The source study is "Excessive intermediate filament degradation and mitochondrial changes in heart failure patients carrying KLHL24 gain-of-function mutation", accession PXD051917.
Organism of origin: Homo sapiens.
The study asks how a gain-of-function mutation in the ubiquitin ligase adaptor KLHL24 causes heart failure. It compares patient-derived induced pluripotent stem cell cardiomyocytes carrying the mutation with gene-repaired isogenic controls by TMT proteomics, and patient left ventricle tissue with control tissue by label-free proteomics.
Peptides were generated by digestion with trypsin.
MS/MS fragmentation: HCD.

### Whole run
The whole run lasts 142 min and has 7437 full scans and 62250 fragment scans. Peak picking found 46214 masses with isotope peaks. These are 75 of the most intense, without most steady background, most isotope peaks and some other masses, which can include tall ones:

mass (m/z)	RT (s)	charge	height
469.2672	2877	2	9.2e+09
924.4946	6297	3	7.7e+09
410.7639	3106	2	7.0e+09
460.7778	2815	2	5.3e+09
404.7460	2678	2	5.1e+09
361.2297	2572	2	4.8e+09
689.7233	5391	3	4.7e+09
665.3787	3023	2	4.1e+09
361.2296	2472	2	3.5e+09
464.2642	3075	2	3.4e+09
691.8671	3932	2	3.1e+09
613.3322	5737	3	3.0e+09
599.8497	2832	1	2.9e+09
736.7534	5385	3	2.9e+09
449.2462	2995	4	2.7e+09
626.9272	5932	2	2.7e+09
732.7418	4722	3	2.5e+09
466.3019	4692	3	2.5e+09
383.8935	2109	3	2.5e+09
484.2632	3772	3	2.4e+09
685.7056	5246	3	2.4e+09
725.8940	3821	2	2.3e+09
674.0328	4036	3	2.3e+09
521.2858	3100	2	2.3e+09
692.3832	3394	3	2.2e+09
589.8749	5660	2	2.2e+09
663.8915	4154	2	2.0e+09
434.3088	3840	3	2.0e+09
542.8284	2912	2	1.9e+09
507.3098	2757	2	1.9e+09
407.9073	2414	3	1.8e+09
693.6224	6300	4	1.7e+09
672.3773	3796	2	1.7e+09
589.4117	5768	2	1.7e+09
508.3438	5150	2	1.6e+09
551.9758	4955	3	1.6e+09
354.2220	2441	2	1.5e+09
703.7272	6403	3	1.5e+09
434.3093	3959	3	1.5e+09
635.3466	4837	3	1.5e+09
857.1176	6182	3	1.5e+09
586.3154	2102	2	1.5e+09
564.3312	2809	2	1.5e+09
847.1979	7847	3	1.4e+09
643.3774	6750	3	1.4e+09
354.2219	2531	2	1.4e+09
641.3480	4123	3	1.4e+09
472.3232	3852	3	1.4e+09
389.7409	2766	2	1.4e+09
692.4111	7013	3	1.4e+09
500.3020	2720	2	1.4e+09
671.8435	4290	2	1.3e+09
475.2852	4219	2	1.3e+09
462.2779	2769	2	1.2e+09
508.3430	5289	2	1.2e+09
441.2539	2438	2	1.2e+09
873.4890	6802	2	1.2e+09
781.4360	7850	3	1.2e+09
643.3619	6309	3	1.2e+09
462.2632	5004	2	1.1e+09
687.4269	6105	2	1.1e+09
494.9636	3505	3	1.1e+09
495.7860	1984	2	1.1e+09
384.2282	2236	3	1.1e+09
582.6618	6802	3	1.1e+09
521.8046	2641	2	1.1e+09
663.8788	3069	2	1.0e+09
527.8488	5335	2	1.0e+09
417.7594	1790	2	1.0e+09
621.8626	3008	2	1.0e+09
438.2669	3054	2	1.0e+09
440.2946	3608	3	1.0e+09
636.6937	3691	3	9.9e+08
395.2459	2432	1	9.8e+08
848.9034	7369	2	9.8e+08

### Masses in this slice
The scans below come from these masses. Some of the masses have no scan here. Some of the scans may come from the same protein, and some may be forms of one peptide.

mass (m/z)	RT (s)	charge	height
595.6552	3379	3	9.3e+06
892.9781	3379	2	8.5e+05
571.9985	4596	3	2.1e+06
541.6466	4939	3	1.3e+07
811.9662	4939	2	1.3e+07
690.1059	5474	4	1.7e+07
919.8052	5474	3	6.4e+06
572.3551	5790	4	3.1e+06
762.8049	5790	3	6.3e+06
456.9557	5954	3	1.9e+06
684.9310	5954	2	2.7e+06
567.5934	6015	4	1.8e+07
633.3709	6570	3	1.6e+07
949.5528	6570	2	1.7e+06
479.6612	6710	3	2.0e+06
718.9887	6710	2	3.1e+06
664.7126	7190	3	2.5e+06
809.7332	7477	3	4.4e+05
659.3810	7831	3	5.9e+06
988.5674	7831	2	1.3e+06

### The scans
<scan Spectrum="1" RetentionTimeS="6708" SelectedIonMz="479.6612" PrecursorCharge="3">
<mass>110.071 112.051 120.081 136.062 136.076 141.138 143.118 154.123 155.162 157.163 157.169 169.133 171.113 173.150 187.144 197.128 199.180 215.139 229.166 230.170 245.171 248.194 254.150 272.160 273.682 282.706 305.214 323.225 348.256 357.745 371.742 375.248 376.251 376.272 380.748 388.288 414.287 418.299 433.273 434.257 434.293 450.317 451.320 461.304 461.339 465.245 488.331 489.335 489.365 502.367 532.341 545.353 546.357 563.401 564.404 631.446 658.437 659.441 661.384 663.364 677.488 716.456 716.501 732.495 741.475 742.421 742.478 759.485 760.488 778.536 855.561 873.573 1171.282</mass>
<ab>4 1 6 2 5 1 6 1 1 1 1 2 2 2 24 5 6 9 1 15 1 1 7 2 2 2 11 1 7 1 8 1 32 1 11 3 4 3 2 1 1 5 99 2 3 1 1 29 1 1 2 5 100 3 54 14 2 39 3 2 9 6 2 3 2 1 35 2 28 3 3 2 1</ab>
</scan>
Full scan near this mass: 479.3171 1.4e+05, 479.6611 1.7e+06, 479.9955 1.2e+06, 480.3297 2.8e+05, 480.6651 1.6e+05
Call: [+304.2071]-ALGITLIK[+304.2071]
ID confidence: 0.99
Next best: nothing close
Protein: Glycerol-3-phosphate dehydrogenase 1-like protein (GPD1L, Q8N335)
Ions assigned: 143.118 = int(LG-28) | 171.113 = int(LG) | 187.144 = int(IT-28) | 197.128 = int(IT-18) | 215.139 = int(IT) | 254.150 = int(GIT-18) | 272.160 = int(GIT) | 282.706 = y2^2+ | 305.214 = intact tag | 348.256 = a1 | 376.251 = b1 | 434.293 = y1-17 | 451.320 = y1 | 461.339 = a2 | 489.335 = b2 | 546.357 = b3 | 564.404 = y2 | 631.446 = a4 | 659.441 = b4 | 677.488 = y3 | 732.495 = a5 | 742.478 = b5-18 | 760.488 = b5 | 778.536 = y4 | 855.561 = b6-18 | 873.573 = b6

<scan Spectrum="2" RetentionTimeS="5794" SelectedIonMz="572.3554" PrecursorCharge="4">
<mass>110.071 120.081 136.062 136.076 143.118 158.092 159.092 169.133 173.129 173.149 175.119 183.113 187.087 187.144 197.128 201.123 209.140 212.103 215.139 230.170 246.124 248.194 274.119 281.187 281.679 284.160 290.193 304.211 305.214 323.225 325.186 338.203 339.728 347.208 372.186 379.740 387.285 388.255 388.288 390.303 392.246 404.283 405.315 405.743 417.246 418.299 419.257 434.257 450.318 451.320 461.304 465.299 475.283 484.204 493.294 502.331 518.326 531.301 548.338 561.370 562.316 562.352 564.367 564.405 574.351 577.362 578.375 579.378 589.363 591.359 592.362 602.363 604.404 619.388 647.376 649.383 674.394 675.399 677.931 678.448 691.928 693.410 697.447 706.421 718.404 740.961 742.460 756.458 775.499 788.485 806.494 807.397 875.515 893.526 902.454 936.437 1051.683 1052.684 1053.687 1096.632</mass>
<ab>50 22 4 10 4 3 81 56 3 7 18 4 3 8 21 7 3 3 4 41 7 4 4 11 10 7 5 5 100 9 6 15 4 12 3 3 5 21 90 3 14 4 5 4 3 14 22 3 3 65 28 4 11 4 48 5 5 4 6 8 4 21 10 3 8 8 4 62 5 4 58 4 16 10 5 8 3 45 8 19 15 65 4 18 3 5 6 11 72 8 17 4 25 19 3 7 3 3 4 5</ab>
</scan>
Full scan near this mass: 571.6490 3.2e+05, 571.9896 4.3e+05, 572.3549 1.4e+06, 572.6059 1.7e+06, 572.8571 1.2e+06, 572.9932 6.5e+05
Call: [+304.2071]-STVTLSWK[+304.2071]PVQK[+304.2071]
ID confidence: 0.99
Next best: nothing close
Protein: Apoptosis inhibitor 5 (API5, Q9BZZ5)
Ions assigned: 159.092 = imm(W) | 169.133 = int(PV-28) | 173.129 = int(TV-28) | 183.113 = int(TV-18) | 187.144 = int(TL-28) | 197.128 = int(PV) | 201.123 = int(TV) | 215.139 = int(TL) | 246.124 = int(SW-28) | 274.119 = int(SW) | 281.679 = y2-17^2+ | 290.193 = y2^2+ | 305.214 = intact tag | 325.186 = int(PVQ) | 339.728 = y3^2+ | 379.740 = y4-17^2+ | 388.255 = y4^2+ | 392.246 = b1 | 451.320 = y1 | 465.299 = y6^3+ | 475.283 = b2-18 | 493.294 = b2 | 561.370 = y2-18 | 562.352 = y2-17 | 564.367 = a3 | 574.351 = b3-18 | 579.378 = y2 | 592.362 = b3 | 604.404 = y5^2+ | 619.388 = int(WK[+304.2071]) | 675.399 = b4-18 | 678.448 = y3 | 693.410 = b4 | 697.447 = y6^2+ | 706.421 = int(SWK[+304.2071]) | 740.961 = y7^2+ | 756.458 = b8^2+ | 775.499 = y4 | 788.485 = b5-18 | 806.494 = b5 | 875.515 = b6-18 | 893.526 = b6

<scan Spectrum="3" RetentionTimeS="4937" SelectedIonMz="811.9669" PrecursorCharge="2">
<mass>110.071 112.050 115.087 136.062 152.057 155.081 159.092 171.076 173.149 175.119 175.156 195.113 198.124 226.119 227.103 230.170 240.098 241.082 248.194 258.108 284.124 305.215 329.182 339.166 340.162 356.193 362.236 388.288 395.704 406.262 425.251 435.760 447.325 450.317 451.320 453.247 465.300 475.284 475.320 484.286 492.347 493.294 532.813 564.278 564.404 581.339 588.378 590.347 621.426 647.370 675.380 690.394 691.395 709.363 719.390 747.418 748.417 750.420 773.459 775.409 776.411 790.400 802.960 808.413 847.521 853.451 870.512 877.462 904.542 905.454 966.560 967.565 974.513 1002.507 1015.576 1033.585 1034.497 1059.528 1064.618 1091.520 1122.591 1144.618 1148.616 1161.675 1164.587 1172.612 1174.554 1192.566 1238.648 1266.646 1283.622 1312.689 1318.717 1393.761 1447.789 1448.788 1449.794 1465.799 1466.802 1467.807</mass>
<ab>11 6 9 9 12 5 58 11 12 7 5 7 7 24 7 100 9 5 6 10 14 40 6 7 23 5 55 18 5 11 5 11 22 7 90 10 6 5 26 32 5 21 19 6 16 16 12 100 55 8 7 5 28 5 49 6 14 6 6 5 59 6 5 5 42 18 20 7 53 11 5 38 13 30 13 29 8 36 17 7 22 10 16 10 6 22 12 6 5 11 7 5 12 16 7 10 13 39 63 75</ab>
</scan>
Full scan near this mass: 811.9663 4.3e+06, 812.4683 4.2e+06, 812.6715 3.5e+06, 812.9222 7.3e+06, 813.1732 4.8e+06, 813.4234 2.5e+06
Call: [+304.2071]-GIDEGPEGLK[+304.2071]
ID confidence: 0.99
Next best: nothing close
Protein: Glycerol-3-phosphate dehydrogenase 1-like protein (GPD1L, Q8N335)
Ions assigned: 284.124 = int(EGP) | 305.215 = intact tag | 362.236 = b1 | 447.325 = a2 | 451.320 = y1 | 475.320 = b2 | 564.404 = y2 | 590.347 = b3 | 621.426 = y3 | 691.395 = a4 | 719.390 = b4 | 748.417 = a5 | 776.411 = b5 | 802.960 = prec-18^2+ | 847.521 = y5 | 904.542 = y6 | 974.513 = a7 | 1002.507 = b7 | 1015.576 = y7-18 | 1033.585 = y7 | 1059.528 = b8 | 1144.618 = a9 | 1148.616 = y8 | 1172.612 = b9
Likely interfering peptide: [+304.2071]-TSPGEEEGTWPQNLQQPPPPGQHK[+304.2071]/4 at m/z 812.67, with 493.294 = b2 | 588.378 = y2 | 647.370 = b4 | 773.459 = y4 | 870.512 = y5 | 905.454 = b6 | 967.565 = y6 | 1034.497 = b7 | 1064.618 = y7 | 1091.520 = b8 | 1161.675 = y8 | 1192.566 = b9

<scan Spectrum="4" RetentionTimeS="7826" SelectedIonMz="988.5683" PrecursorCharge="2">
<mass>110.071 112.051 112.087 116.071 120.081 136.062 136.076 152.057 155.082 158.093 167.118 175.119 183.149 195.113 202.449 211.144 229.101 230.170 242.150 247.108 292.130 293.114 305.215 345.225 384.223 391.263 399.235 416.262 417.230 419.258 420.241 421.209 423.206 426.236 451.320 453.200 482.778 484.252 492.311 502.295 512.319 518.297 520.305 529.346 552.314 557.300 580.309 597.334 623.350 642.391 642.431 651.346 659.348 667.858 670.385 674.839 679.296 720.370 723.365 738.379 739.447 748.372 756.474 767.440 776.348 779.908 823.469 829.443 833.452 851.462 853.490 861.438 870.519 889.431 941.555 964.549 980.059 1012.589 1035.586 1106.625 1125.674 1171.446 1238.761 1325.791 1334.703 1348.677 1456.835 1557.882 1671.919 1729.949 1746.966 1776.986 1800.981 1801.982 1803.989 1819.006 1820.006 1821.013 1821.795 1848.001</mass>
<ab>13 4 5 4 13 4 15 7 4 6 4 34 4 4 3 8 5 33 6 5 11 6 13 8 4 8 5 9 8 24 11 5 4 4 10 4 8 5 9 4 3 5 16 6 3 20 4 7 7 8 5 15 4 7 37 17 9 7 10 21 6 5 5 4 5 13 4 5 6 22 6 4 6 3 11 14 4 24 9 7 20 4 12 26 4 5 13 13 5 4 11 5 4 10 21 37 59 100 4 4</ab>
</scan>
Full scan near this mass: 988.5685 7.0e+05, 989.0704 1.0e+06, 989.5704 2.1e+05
Call: [+304.2071]-NTMSLLAANNLLAGLR
ID confidence: 0.99
Next best: nothing close
Protein: Glyoxylate reductase/hydroxypyruvate reductase (GRHPR, Q9UBQ7)
Ions assigned: 112.087 = imm(R-17) | 158.093 = y1-17 | 175.119 = y1 | 242.150 = int(LAG) | 305.215 = intact tag | 345.225 = y3 | 391.263 = a1 | 399.235 = y4-17 | 416.262 = y4 | 419.258 = b1 | 492.311 = a2 | 502.295 = b2-18 | 512.319 = y5-17 | 520.305 = b2 | 529.346 = y5 | 623.350 = a3 | 642.431 = y6 | 651.346 = b3 | 720.370 = b4-18 | 738.379 = b4 | 739.447 = y7-17 | 756.474 = y7 | 823.469 = a5 | 833.452 = b5-18 | 851.462 = b5 | 853.490 = y8-17 | 870.519 = y8 | 941.555 = y9 | 964.549 = b6 | 980.059 = prec-17^2+ | 1012.589 = y10 | 1035.586 = b7 | 1106.625 = b8 | 1125.674 = y11 | 1238.761 = y12 | 1325.791 = y13 | 1334.703 = b10 | 1456.835 = y14 | 1557.882 = y15 | 1671.919 = b14-17

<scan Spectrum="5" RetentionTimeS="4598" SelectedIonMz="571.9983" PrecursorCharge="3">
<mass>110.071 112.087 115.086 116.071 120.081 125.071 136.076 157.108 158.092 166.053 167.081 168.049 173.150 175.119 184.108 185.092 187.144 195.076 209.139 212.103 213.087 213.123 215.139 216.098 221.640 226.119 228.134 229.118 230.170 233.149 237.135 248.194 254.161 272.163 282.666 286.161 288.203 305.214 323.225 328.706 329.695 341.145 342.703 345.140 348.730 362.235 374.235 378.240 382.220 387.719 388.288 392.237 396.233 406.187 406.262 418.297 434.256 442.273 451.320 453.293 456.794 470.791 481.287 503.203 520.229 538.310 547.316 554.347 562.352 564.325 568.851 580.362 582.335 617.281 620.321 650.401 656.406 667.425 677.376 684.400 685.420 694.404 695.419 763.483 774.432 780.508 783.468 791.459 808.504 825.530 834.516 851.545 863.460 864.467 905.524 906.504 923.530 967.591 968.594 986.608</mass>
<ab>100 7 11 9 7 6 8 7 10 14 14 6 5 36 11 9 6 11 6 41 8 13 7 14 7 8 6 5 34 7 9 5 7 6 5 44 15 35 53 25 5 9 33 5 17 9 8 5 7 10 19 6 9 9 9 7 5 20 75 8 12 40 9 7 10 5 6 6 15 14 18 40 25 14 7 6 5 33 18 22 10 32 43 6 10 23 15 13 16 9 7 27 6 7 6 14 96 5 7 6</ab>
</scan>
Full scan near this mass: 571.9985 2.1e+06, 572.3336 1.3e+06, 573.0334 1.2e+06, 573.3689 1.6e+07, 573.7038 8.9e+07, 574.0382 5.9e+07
Call: RPQVTLLDPNEK[+304.2071]
ID confidence: 0.99
Next best: nothing close
Protein: NADH-cytochrome b5 reductase 1 (CYB5R1, Q9UHQ9)
Ions assigned: 112.087 = imm(R-17) | 237.135 = b2-17 | 254.161 = b2 | 282.666 = b5-18^2+ | 305.214 = intact tag | 341.145 = int(PNE) | 382.220 = b3 | 387.719 = y4-17^2+ | 396.233 = y4^2+ | 451.320 = y1 | 453.293 = a4 | 481.287 = b4 | 562.352 = y2-18 | 564.325 = b5-18 | 580.362 = y2 | 582.335 = b5 | 667.425 = a6 | 677.376 = y3-17 | 694.404 = y3 | 695.419 = b6 | 774.432 = y4-17 | 780.508 = a7 | 791.459 = y4 | 808.504 = b7 | 905.524 = b8-18 | 906.504 = b8-17 | 923.530 = b8

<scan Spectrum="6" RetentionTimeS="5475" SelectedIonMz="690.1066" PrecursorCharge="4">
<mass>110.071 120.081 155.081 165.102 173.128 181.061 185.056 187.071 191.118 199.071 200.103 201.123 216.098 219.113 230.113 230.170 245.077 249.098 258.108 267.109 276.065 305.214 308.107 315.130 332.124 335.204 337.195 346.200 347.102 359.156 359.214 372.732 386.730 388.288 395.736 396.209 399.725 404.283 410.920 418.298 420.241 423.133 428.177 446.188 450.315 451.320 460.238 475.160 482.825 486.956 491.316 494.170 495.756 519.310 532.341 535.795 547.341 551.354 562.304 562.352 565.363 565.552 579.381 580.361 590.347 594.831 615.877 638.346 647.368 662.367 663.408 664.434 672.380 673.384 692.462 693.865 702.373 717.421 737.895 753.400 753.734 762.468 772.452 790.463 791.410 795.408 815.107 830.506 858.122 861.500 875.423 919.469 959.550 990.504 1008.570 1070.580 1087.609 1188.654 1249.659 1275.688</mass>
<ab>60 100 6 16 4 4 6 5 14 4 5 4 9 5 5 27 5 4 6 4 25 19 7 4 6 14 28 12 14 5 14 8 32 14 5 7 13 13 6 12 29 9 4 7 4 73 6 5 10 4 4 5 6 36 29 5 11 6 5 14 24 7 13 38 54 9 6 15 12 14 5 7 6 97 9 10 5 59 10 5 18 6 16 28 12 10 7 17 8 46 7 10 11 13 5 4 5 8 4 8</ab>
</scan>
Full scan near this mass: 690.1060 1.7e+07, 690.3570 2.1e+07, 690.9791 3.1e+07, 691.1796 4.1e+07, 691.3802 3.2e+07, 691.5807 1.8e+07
Call: [+304.2071]-DVATVAFC[+57.0215]DAQSTQEIHEK[+304.2071]
ID confidence: 0.99
Next best: nothing close
Protein: C-terminal-binding protein 1 (CTBP1, Q13363)
Ions assigned: 110.071 = imm(H) | 120.081 = imm(F) | 173.128 = int(TV-28) | 187.071 = int(DA) | 191.118 = int(AF-28) | 200.103 = int(AQ) | 201.123 = int(TV) | 216.098 = int(QS) | 219.113 = int(AF) | 230.113 = int(TQ) | 249.098 = int(HE-18) | 258.108 = int(QE) | 267.109 = int(HE) | 276.065 = int(C[+57.0215]D) | 305.214 = intact tag | 308.107 = int(FC[+57.0215]) | 315.130 = int(DAQ) | 347.102 = int(C[+57.0215]DA) | 359.156 = int(TQE) | 359.214 = y3^2+ | 420.241 = b1 | 423.133 = int(FC[+57.0215]D) | 446.188 = int(STQE) | 451.320 = y1 | 475.160 = int(C[+57.0215]DAQ) | 491.316 = a2 | 494.170 = int(AFC[+57.0215]D) | 519.310 = b2 | 535.795 = y6-17^2+ | 562.352 = a3 | 580.361 = y2 | 590.347 = b3 | 594.831 = y7^2+ | 638.346 = y8^2+ | 673.384 = b4-18 | 693.865 = y9-17^2+ | 702.373 = y9^2+ | 717.421 = y3 | 737.895 = y10^2+ | 762.468 = a5 | 772.452 = b5-18 | 790.463 = b5 | 795.408 = y11^2+ | 830.506 = y4 | 861.500 = b6 | 875.423 = y12^2+ | 959.550 = y5 | 1008.570 = b7 | 1070.580 = y6-17 | 1087.609 = y6 | 1188.654 = y7 | 1275.688 = y8
Likely interfering peptide: [+304.2071]-IEDEQALGSQLQK[+304.2071]/3 at m/z 689.72, with 547.341 = b2 | 579.381 = y2 | 662.367 = b3 | 692.462 = y3 | 791.410 = b4 | 919.469 = b5 | 990.504 = b6

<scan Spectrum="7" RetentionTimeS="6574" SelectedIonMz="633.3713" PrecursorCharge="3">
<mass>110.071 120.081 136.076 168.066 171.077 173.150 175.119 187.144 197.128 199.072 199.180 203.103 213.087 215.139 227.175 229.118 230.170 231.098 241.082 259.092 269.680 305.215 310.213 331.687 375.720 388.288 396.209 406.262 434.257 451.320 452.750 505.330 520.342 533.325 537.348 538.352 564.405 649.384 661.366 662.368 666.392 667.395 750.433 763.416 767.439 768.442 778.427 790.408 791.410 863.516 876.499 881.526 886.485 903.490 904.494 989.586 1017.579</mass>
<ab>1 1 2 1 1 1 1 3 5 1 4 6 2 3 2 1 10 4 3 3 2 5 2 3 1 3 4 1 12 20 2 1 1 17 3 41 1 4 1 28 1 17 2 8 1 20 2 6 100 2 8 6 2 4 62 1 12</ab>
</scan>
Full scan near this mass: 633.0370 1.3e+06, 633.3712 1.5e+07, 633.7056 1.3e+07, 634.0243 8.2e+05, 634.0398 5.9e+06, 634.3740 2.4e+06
Call: [+304.2071]-EVEELILTESK[+304.2071]
ID confidence: 0.99
Next best: nothing close
Protein: Apoptosis inhibitor 5 (API5, Q9BZZ5)
Ions assigned: 187.144 = int(LT-28) | 197.128 = int(LT-18) | 199.180 = int(LI-28) | 203.103 = int(TE-28) | 213.087 = int(TE-18) | 215.139 = int(LT) | 227.175 = int(LI) | 229.118 = int(VE) | 231.098 = int(TE) | 241.082 = int(EE-18) | 259.092 = int(EE) | 269.680 = y2^2+ | 305.215 = intact tag | 375.720 = y4-18^2+ | 406.262 = a1 | 434.257 = b1 | 451.320 = y1 | 505.330 = a2 | 520.342 = y2-18 | 533.325 = b2 | 538.352 = y2 | 649.384 = y3-18 | 662.368 = b3 | 667.395 = y3 | 750.433 = y4-18 | 763.416 = a4 | 768.442 = y4 | 791.410 = b4 | 863.516 = y5-18 | 876.499 = a5 | 881.526 = y5 | 886.485 = b5-18 | 904.494 = b5 | 989.586 = a6 | 1017.579 = b6

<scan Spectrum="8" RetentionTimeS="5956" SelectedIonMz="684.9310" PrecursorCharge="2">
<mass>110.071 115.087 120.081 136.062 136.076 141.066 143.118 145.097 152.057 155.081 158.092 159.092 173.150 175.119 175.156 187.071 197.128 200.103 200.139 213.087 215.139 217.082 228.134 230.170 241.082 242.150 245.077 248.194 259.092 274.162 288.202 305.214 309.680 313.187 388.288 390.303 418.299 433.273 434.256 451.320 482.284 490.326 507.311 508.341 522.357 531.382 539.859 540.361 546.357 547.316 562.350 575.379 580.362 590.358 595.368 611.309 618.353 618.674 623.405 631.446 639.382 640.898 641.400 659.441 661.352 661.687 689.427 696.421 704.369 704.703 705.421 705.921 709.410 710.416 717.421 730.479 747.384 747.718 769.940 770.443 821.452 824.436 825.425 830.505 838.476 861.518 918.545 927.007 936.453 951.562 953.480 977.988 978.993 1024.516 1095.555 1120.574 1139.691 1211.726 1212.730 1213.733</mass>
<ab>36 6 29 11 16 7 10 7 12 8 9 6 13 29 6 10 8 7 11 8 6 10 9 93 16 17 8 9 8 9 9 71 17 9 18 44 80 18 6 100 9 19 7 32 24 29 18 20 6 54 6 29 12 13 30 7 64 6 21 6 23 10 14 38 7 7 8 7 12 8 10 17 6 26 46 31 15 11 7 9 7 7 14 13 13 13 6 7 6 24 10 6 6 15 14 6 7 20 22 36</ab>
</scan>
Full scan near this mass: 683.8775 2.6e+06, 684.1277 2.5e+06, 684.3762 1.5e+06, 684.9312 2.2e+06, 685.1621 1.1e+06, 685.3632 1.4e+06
Call: [+304.2071]-ILQAMGK[+304.2071]
ID confidence: 0.99
Next best: nothing close
Protein: LIM domain-containing protein ajuba (AJUBA, Q96IF1)
Ions assigned: 305.214 = intact tag | 313.187 = int(LQA) | 390.303 = a1 | 418.299 = b1 | 451.320 = y1 | 508.341 = y2 | 531.382 = b2 | 631.446 = a3 | 639.382 = y3 | 659.441 = b3 | 710.416 = y4 | 730.479 = b4 | 821.452 = y5-17 | 838.476 = y5 | 861.518 = b5 | 918.545 = b6 | 951.562 = y6

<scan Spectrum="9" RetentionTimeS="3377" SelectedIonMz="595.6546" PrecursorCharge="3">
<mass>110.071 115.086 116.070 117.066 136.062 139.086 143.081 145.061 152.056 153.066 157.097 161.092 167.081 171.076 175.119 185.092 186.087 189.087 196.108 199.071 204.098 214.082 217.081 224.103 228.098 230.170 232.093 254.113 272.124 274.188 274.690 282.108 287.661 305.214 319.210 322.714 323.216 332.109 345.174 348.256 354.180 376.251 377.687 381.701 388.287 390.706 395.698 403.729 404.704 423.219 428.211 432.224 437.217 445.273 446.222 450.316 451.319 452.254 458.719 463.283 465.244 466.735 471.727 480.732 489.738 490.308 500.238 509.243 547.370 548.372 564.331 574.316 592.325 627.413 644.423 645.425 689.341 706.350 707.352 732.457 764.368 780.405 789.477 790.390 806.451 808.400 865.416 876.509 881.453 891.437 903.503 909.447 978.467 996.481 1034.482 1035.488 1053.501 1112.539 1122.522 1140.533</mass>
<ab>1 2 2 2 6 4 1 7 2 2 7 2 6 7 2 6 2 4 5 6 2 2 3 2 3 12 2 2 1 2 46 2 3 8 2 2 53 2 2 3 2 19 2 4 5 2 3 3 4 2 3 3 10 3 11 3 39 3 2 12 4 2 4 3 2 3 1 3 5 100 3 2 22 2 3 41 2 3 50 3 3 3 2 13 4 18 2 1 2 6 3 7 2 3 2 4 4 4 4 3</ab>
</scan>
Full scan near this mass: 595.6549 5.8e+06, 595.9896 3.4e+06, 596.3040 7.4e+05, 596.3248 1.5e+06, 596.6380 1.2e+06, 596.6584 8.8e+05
Call: [+304.2071]-ASEDTTSGSPPK[+304.2071]
ID confidence: 0.99
Next best: nothing close
Protein: Apoptosis inhibitor 5 (API5, Q9BZZ5)
Ions assigned: 117.066 = int(SG-28) | 145.061 = int(SG) | 157.097 = int(SP-28) | 161.092 = int(TS-28) | 167.081 = int(SP-18) | 171.076 = int(TS-18) | 185.092 = int(SP) | 189.087 = int(TS) | 199.071 = int(SE-18) | 214.082 = int(SGS-18) | 217.081 = int(SE) | 232.093 = int(SGS) | 274.690 = y2^2+ | 305.214 = intact tag | 323.216 = y3^2+ | 332.109 = int(SED) | 348.256 = a1 | 376.251 = b1 | 445.273 = b2-18 | 451.319 = y1 | 463.283 = b2 | 548.372 = y2 | 564.331 = a3 | 574.316 = b3-18 | 592.325 = b3 | 627.413 = y3-18 | 645.425 = y3 | 689.341 = b4-18 | 707.352 = b4 | 732.457 = y4 | 780.405 = a5 | 789.477 = y5 | 790.390 = b5-18 | 808.400 = b5 | 876.509 = y6 | 881.453 = a6 | 891.437 = b6-18 | 909.447 = b6 | 978.467 = b7-18 | 996.481 = b7 | 1035.488 = b8-18 | 1053.501 = b8 | 1112.539 = a9 | 1122.522 = b9-18 | 1140.533 = b9

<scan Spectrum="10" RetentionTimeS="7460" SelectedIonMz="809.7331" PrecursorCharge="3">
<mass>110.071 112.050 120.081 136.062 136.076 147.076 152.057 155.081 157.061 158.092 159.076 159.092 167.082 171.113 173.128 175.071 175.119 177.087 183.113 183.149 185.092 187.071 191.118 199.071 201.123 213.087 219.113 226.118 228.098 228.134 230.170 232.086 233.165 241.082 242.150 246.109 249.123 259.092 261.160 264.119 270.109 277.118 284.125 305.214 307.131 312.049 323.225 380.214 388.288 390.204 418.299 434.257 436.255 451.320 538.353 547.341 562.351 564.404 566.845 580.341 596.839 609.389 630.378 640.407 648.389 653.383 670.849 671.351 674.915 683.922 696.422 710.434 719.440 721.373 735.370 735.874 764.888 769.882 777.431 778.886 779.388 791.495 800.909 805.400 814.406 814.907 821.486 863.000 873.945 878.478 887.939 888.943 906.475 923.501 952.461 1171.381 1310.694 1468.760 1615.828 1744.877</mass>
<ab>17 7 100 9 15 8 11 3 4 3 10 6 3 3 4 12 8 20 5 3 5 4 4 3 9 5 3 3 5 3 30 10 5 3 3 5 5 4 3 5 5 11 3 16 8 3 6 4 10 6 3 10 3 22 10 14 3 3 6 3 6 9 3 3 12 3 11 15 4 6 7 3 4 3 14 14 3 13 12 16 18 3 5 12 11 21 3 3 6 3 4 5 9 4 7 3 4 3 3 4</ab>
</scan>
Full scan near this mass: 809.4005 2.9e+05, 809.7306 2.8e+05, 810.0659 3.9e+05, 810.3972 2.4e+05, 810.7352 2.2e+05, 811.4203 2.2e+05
Call: no peptide assigned

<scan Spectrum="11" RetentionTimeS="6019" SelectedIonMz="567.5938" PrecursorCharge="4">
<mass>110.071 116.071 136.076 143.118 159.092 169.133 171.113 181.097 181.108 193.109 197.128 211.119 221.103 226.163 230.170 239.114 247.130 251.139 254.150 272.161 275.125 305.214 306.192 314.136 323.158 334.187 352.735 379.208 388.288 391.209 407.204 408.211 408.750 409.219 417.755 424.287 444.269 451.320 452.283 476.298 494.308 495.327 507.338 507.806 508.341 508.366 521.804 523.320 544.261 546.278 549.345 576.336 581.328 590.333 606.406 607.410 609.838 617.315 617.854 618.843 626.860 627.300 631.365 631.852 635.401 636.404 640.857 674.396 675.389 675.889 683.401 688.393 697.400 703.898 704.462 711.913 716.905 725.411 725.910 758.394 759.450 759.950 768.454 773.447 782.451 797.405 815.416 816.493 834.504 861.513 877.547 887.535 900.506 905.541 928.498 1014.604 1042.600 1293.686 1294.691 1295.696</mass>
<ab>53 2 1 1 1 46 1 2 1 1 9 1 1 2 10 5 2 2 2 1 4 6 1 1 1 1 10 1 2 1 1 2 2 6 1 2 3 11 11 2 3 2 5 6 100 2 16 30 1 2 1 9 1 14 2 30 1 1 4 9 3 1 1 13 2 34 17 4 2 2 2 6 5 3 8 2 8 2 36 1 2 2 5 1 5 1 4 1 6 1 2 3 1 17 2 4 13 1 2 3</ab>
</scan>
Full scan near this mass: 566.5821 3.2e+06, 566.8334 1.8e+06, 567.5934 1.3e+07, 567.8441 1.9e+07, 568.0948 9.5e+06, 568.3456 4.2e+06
Call: [+304.2071]-FALPTAHHTLGLPVGK[+304.2071]
ID confidence: 0.99
Next best: nothing close
Protein: NADH-cytochrome b5 reductase 1 (CYB5R1, Q9UHQ9)
Ions assigned: 110.071 = imm(H) | 143.118 = int(LG-28) | 169.133 = int(PV-28) | 171.113 = int(LG) | 197.128 = int(PV) | 211.119 = int(HT-28) | 221.103 = int(HT-18) | 226.163 = y1^2+ | 239.114 = int(HT) | 247.130 = int(HH-28) | 254.150 = int(PVG) | 272.161 = int(TLG) | 275.125 = int(HH) | 305.214 = intact tag | 352.735 = y4^2+ | 407.204 = int(PTAH) | 409.219 = int(HTLG) | 424.287 = a1 | 451.320 = y1 | 452.283 = b1 | 495.327 = a2 | 508.341 = y2 | 521.804 = b7^2+ | 523.320 = b2 | 544.261 = int(PTAHH) | 581.328 = b8-18^2+ | 590.333 = b8^2+ | 607.410 = y3 | 631.852 = b9-18^2+ | 636.404 = b3 | 640.857 = b9^2+ | 688.393 = b10-18^2+ | 697.400 = b10^2+ | 704.462 = y4 | 716.905 = b11-18^2+ | 725.910 = b11^2+ | 773.447 = b12-18^2+ | 782.451 = b12^2+ | 834.504 = b5 | 877.547 = a6 | 887.535 = b6-18 | 905.541 = b6 | 1014.604 = a7 | 1042.600 = b7

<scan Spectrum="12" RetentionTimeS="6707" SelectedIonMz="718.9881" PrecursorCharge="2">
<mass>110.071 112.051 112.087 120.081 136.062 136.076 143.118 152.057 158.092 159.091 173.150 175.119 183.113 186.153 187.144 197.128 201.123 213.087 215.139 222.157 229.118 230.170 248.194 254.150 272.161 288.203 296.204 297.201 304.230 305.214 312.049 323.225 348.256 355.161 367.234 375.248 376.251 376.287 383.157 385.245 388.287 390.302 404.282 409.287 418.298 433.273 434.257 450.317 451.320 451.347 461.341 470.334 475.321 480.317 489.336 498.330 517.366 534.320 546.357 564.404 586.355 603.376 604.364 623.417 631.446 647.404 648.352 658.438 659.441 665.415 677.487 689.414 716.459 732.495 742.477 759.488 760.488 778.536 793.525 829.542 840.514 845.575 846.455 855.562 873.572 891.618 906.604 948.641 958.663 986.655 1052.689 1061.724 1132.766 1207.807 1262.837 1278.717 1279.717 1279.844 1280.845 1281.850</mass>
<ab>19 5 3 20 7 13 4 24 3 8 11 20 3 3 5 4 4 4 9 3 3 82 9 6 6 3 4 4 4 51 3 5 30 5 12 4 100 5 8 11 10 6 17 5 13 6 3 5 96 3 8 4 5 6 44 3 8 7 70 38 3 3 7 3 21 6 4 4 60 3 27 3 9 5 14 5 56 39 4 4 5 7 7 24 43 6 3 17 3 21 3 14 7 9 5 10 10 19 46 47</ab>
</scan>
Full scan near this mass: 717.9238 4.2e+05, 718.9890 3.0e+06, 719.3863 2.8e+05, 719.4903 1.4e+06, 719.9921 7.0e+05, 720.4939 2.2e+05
The same neutral mass as scan 1, at another charge and at about the same time. Recurring here: that scan's b3, b4, b5, b6, y1, y2, y3 and y4.
Call: [+304.2071]-ALGITLIK[+304.2071]
ID confidence: 0.99
Next best: nothing close
Protein: Glycerol-3-phosphate dehydrogenase 1-like protein (GPD1L, Q8N335)
Ions assigned: 187.144 = int(IT-28) | 197.128 = int(IT-18) | 215.139 = int(IT) | 254.150 = int(GIT-18) | 272.161 = int(GIT) | 305.214 = intact tag | 348.256 = a1 | 376.251 = b1 | 385.245 = int(LGIT) | 451.320 = y1 | 461.341 = a2 | 489.336 = b2 | 546.357 = b3 | 564.404 = y2 | 631.446 = a4 | 659.441 = b4 | 677.487 = y3 | 732.495 = a5 | 742.477 = b5-18 | 760.488 = b5 | 778.536 = y4 | 845.575 = a6 | 855.562 = b6-18 | 873.572 = b6 | 891.618 = y5 | 948.641 = y6 | 958.663 = a7 | 986.655 = b7 | 1061.724 = y7

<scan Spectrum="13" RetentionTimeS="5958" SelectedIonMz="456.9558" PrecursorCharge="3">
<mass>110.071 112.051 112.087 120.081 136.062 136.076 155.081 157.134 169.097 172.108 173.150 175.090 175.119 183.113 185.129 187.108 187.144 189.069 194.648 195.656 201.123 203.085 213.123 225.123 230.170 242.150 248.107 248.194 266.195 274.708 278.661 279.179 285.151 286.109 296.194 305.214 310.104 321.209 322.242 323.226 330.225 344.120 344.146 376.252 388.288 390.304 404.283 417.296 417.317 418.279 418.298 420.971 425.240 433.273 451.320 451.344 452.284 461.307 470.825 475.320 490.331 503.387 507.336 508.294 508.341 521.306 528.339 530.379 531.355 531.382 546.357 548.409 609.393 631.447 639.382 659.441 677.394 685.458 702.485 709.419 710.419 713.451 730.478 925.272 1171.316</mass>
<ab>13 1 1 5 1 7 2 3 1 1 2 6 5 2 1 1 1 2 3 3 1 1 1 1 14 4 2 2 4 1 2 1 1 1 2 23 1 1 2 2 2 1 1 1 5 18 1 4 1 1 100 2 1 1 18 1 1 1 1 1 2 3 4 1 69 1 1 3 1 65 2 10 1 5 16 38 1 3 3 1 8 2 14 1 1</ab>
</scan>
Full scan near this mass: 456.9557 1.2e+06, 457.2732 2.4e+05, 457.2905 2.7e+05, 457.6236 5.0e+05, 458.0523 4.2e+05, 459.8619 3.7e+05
The same neutral mass as scan 8, at another charge and at about the same time. The peaks in common include that scan's b1, b2, b3, b4, y1, y2, y3 and y4.
Call: [+304.2071]-ILQAMGK[+304.2071]
ID confidence: 0.99
Next best: nothing close
Protein: LIM domain-containing protein ajuba (AJUBA, Q96IF1)
Ions assigned: 175.090 = int(AM-28) | 189.069 = int(MG) | 203.085 = int(AM) | 242.150 = int(LQ) | 305.214 = intact tag | 390.304 = a1 | 418.298 = b1 | 451.320 = y1 | 490.331 = y2-18 | 503.387 = a2 | 508.341 = y2 | 531.382 = b2 | 631.447 = a3 | 639.382 = y3 | 659.441 = b3 | 702.485 = a4 | 710.419 = y4 | 713.451 = b4-17 | 730.478 = b4

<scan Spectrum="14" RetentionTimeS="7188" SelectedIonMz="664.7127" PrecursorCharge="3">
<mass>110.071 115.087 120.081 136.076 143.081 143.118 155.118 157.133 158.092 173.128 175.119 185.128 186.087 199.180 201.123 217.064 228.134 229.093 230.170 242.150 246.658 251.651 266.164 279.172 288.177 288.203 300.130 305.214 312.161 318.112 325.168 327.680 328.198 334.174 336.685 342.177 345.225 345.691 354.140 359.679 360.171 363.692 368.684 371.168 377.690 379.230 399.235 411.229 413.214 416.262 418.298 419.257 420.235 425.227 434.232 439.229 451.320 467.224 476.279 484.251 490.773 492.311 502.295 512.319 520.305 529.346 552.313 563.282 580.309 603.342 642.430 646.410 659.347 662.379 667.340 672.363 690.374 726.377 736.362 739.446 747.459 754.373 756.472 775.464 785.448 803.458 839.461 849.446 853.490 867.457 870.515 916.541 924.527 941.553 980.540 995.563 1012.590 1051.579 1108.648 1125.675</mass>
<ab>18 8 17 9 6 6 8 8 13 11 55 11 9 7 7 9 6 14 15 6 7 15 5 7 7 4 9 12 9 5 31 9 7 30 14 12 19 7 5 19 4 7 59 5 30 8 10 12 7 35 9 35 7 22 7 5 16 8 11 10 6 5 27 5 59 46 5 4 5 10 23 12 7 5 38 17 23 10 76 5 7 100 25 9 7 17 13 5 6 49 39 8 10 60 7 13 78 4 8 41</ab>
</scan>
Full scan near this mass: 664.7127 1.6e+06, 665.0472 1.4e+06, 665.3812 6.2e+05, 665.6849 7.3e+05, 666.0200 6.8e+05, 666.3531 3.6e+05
Against scan 4, the neutral mass is about 15.99 Da heavier. Shared peaks include scan 4's y4, y5, y6, y7, y8, y9, y10 and y11. Shifted by that mass: that scan's b3 to 667.340, b4 to 754.373, b5 to 867.457, b6 to 980.540, b7 to 1051.579.
Call: [+304.2071]-NTM[+15.9949]SLLAANNLLAGLR
ID confidence: 0.99
Next best: nothing close
Protein: Glyoxylate reductase/hydroxypyruvate reductase (GRHPR, Q9UBQ7)
Ions assigned: 115.087 = int(AA-28) | 143.081 = int(AA) | 157.133 = int(LA-28) | 158.092 = y1-17 | 173.128 = int(SL-28) | 175.119 = y1 | 185.128 = int(LA) | 186.087 = int(AN) | 201.123 = int(SL) | 228.134 = int(NL) | 229.093 = int(NN) | 242.150 = int(LAG) | 288.203 = y2 | 300.130 = int(ANN) | 305.214 = intact tag | 328.198 = y3-17 | 342.177 = int(NNL) | 345.225 = y3 | 371.168 = int(AANN) | 399.235 = y4-17 | 413.214 = int(ANNL) | 416.262 = y4 | 419.257 = b1 | 492.311 = a2 | 502.295 = b2-18 | 512.319 = y5-17 | 520.305 = b2 | 529.346 = y5 | 603.342 = b3-64 | 642.430 = y6 | 667.340 = b3 | 690.374 = b4-64 | 726.377 = a4 | 736.362 = b4-18 | 739.446 = y7-17 | 754.373 = b4 | 756.472 = y7 | 803.458 = b5-64 | 839.461 = a5 | 849.446 = b5-18 | 853.490 = y8-17 | 867.457 = b5 | 870.515 = y8 | 916.541 = b6-64 | 924.527 = y9-17 | 941.553 = y9 | 980.540 = b6 | 995.563 = y10-17 | 1012.590 = y10 | 1051.579 = b7 | 1108.648 = y11-17 | 1125.675 = y11

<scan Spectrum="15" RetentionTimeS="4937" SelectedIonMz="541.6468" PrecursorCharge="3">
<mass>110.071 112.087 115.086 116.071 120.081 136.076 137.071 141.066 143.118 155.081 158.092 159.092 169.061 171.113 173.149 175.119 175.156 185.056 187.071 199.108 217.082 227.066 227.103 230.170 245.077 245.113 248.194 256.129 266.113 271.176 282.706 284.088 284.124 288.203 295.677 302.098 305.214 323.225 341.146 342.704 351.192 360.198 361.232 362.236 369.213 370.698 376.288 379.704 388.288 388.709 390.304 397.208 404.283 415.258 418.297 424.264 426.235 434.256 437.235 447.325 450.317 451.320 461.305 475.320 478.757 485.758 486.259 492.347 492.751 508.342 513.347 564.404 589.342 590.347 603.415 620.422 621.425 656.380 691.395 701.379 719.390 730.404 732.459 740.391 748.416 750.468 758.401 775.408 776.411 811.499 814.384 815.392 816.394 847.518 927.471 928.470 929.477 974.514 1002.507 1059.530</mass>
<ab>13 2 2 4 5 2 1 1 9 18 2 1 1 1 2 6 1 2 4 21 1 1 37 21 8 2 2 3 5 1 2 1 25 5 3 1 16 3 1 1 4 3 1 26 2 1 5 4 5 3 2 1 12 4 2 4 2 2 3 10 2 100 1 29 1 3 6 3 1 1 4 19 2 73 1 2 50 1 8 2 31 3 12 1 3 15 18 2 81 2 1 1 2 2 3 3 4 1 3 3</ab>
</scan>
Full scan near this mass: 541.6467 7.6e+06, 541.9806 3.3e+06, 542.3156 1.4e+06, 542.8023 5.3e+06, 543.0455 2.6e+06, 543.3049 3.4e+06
The same neutral mass as scan 3, at another charge and at about the same time. Shared peaks include that scan's b4, b5, b7, b8, y1, y2, y3 and y5.
Call: [+304.2071]-GIDEGPEGLK[+304.2071]
ID confidence: 0.99
Next best: nothing close
Protein: Glycerol-3-phosphate dehydrogenase 1-like protein (GPD1L, Q8N335)
Ions assigned: 143.118 = int(GL-28) | 155.081 = int(GP) | 169.061 = int(EG-18) | 171.113 = int(GL) | 187.071 = int(EG) | 199.108 = int(PE-28) | 217.082 = int(DE-28) | 227.066 = int(DE-18) | 227.103 = int(PE) | 245.077 = int(DE) | 266.113 = int(EGP-18) | 282.706 = y2^2+ | 284.088 = int(DEG-18) | 284.124 = int(EGP) | 302.098 = int(DEG) | 305.214 = intact tag | 341.146 = int(GPEG) | 362.236 = b1 | 397.208 = int(PEGL) | 415.258 = y5-18^2+ | 424.264 = y5^2+ | 447.325 = a2 | 451.320 = y1 | 475.320 = b2 | 564.404 = y2 | 590.347 = b3 | 603.415 = y3-18 | 621.425 = y3 | 691.395 = a4 | 701.379 = b4-18 | 719.390 = b4 | 732.459 = y4-18 | 748.416 = a5 | 750.468 = y4 | 758.401 = b5-18 | 776.411 = b5 | 847.518 = y5 | 974.514 = a7 | 1002.507 = b7 | 1059.530 = b8

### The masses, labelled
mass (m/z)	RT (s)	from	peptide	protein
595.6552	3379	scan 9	[+304.2071]-ASEDTTSGSPPK[+304.2071]	API5
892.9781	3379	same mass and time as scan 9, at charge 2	[+304.2071]-ASEDTTSGSPPK[+304.2071]	API5
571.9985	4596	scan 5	RPQVTLLDPNEK[+304.2071]	CYB5R1
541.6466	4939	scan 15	[+304.2071]-GIDEGPEGLK[+304.2071]	GPD1L
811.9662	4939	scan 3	[+304.2071]-GIDEGPEGLK[+304.2071]	GPD1L
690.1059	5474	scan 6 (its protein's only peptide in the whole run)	[+304.2071]-DVATVAFC[+57.0215]DAQSTQEIHEK[+304.2071]	CTBP1 (rests on one peptide)
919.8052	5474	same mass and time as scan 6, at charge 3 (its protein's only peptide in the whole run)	[+304.2071]-DVATVAFC[+57.0215]DAQSTQEIHEK[+304.2071]	CTBP1 (rests on one peptide)
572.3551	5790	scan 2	[+304.2071]-STVTLSWK[+304.2071]PVQK[+304.2071]	API5
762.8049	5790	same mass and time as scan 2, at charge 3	[+304.2071]-STVTLSWK[+304.2071]PVQK[+304.2071]	API5
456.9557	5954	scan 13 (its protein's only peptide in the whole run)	[+304.2071]-ILQAMGK[+304.2071]	AJUBA (rests on one peptide)
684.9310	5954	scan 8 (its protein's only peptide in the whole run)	[+304.2071]-ILQAMGK[+304.2071]	AJUBA (rests on one peptide)
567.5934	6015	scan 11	[+304.2071]-FALPTAHHTLGLPVGK[+304.2071]	CYB5R1
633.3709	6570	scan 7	[+304.2071]-EVEELILTESK[+304.2071]	API5
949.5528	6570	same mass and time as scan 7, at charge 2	[+304.2071]-EVEELILTESK[+304.2071]	API5
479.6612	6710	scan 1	[+304.2071]-ALGITLIK[+304.2071]	GPD1L
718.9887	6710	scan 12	[+304.2071]-ALGITLIK[+304.2071]	GPD1L
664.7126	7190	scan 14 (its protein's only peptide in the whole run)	[+304.2071]-NTM[+15.9949]SLLAANNLLAGLR	GRHPR (rests on one peptide)
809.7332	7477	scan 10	unknown	-
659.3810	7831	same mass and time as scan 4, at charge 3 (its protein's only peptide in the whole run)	[+304.2071]-NTMSLLAANNLLAGLR	GRHPR (rests on one peptide)
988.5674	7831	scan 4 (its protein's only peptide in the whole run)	[+304.2071]-NTMSLLAANNLLAGLR	GRHPR (rests on one peptide)

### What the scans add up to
- Scans 1, 3, 12 and 15: 2 peptides of Glycerol-3-phosphate dehydrogenase 1-like protein (GPD1L, Q8N335). These scans cover residues 115-132 of its 351 residues.
- Scans 2, 7 and 9: 3 peptides of Apoptosis inhibitor 5 (API5, Q9BZZ5). These scans cover residues 170-180, 437-448 and 456-467 of its 524 residues.
- Scans 5 and 11: 2 peptides of NADH-cytochrome b5 reductase 1 (CYB5R1, Q9UHQ9). These scans cover residues 35-46 and 66-81 of its 305 residues.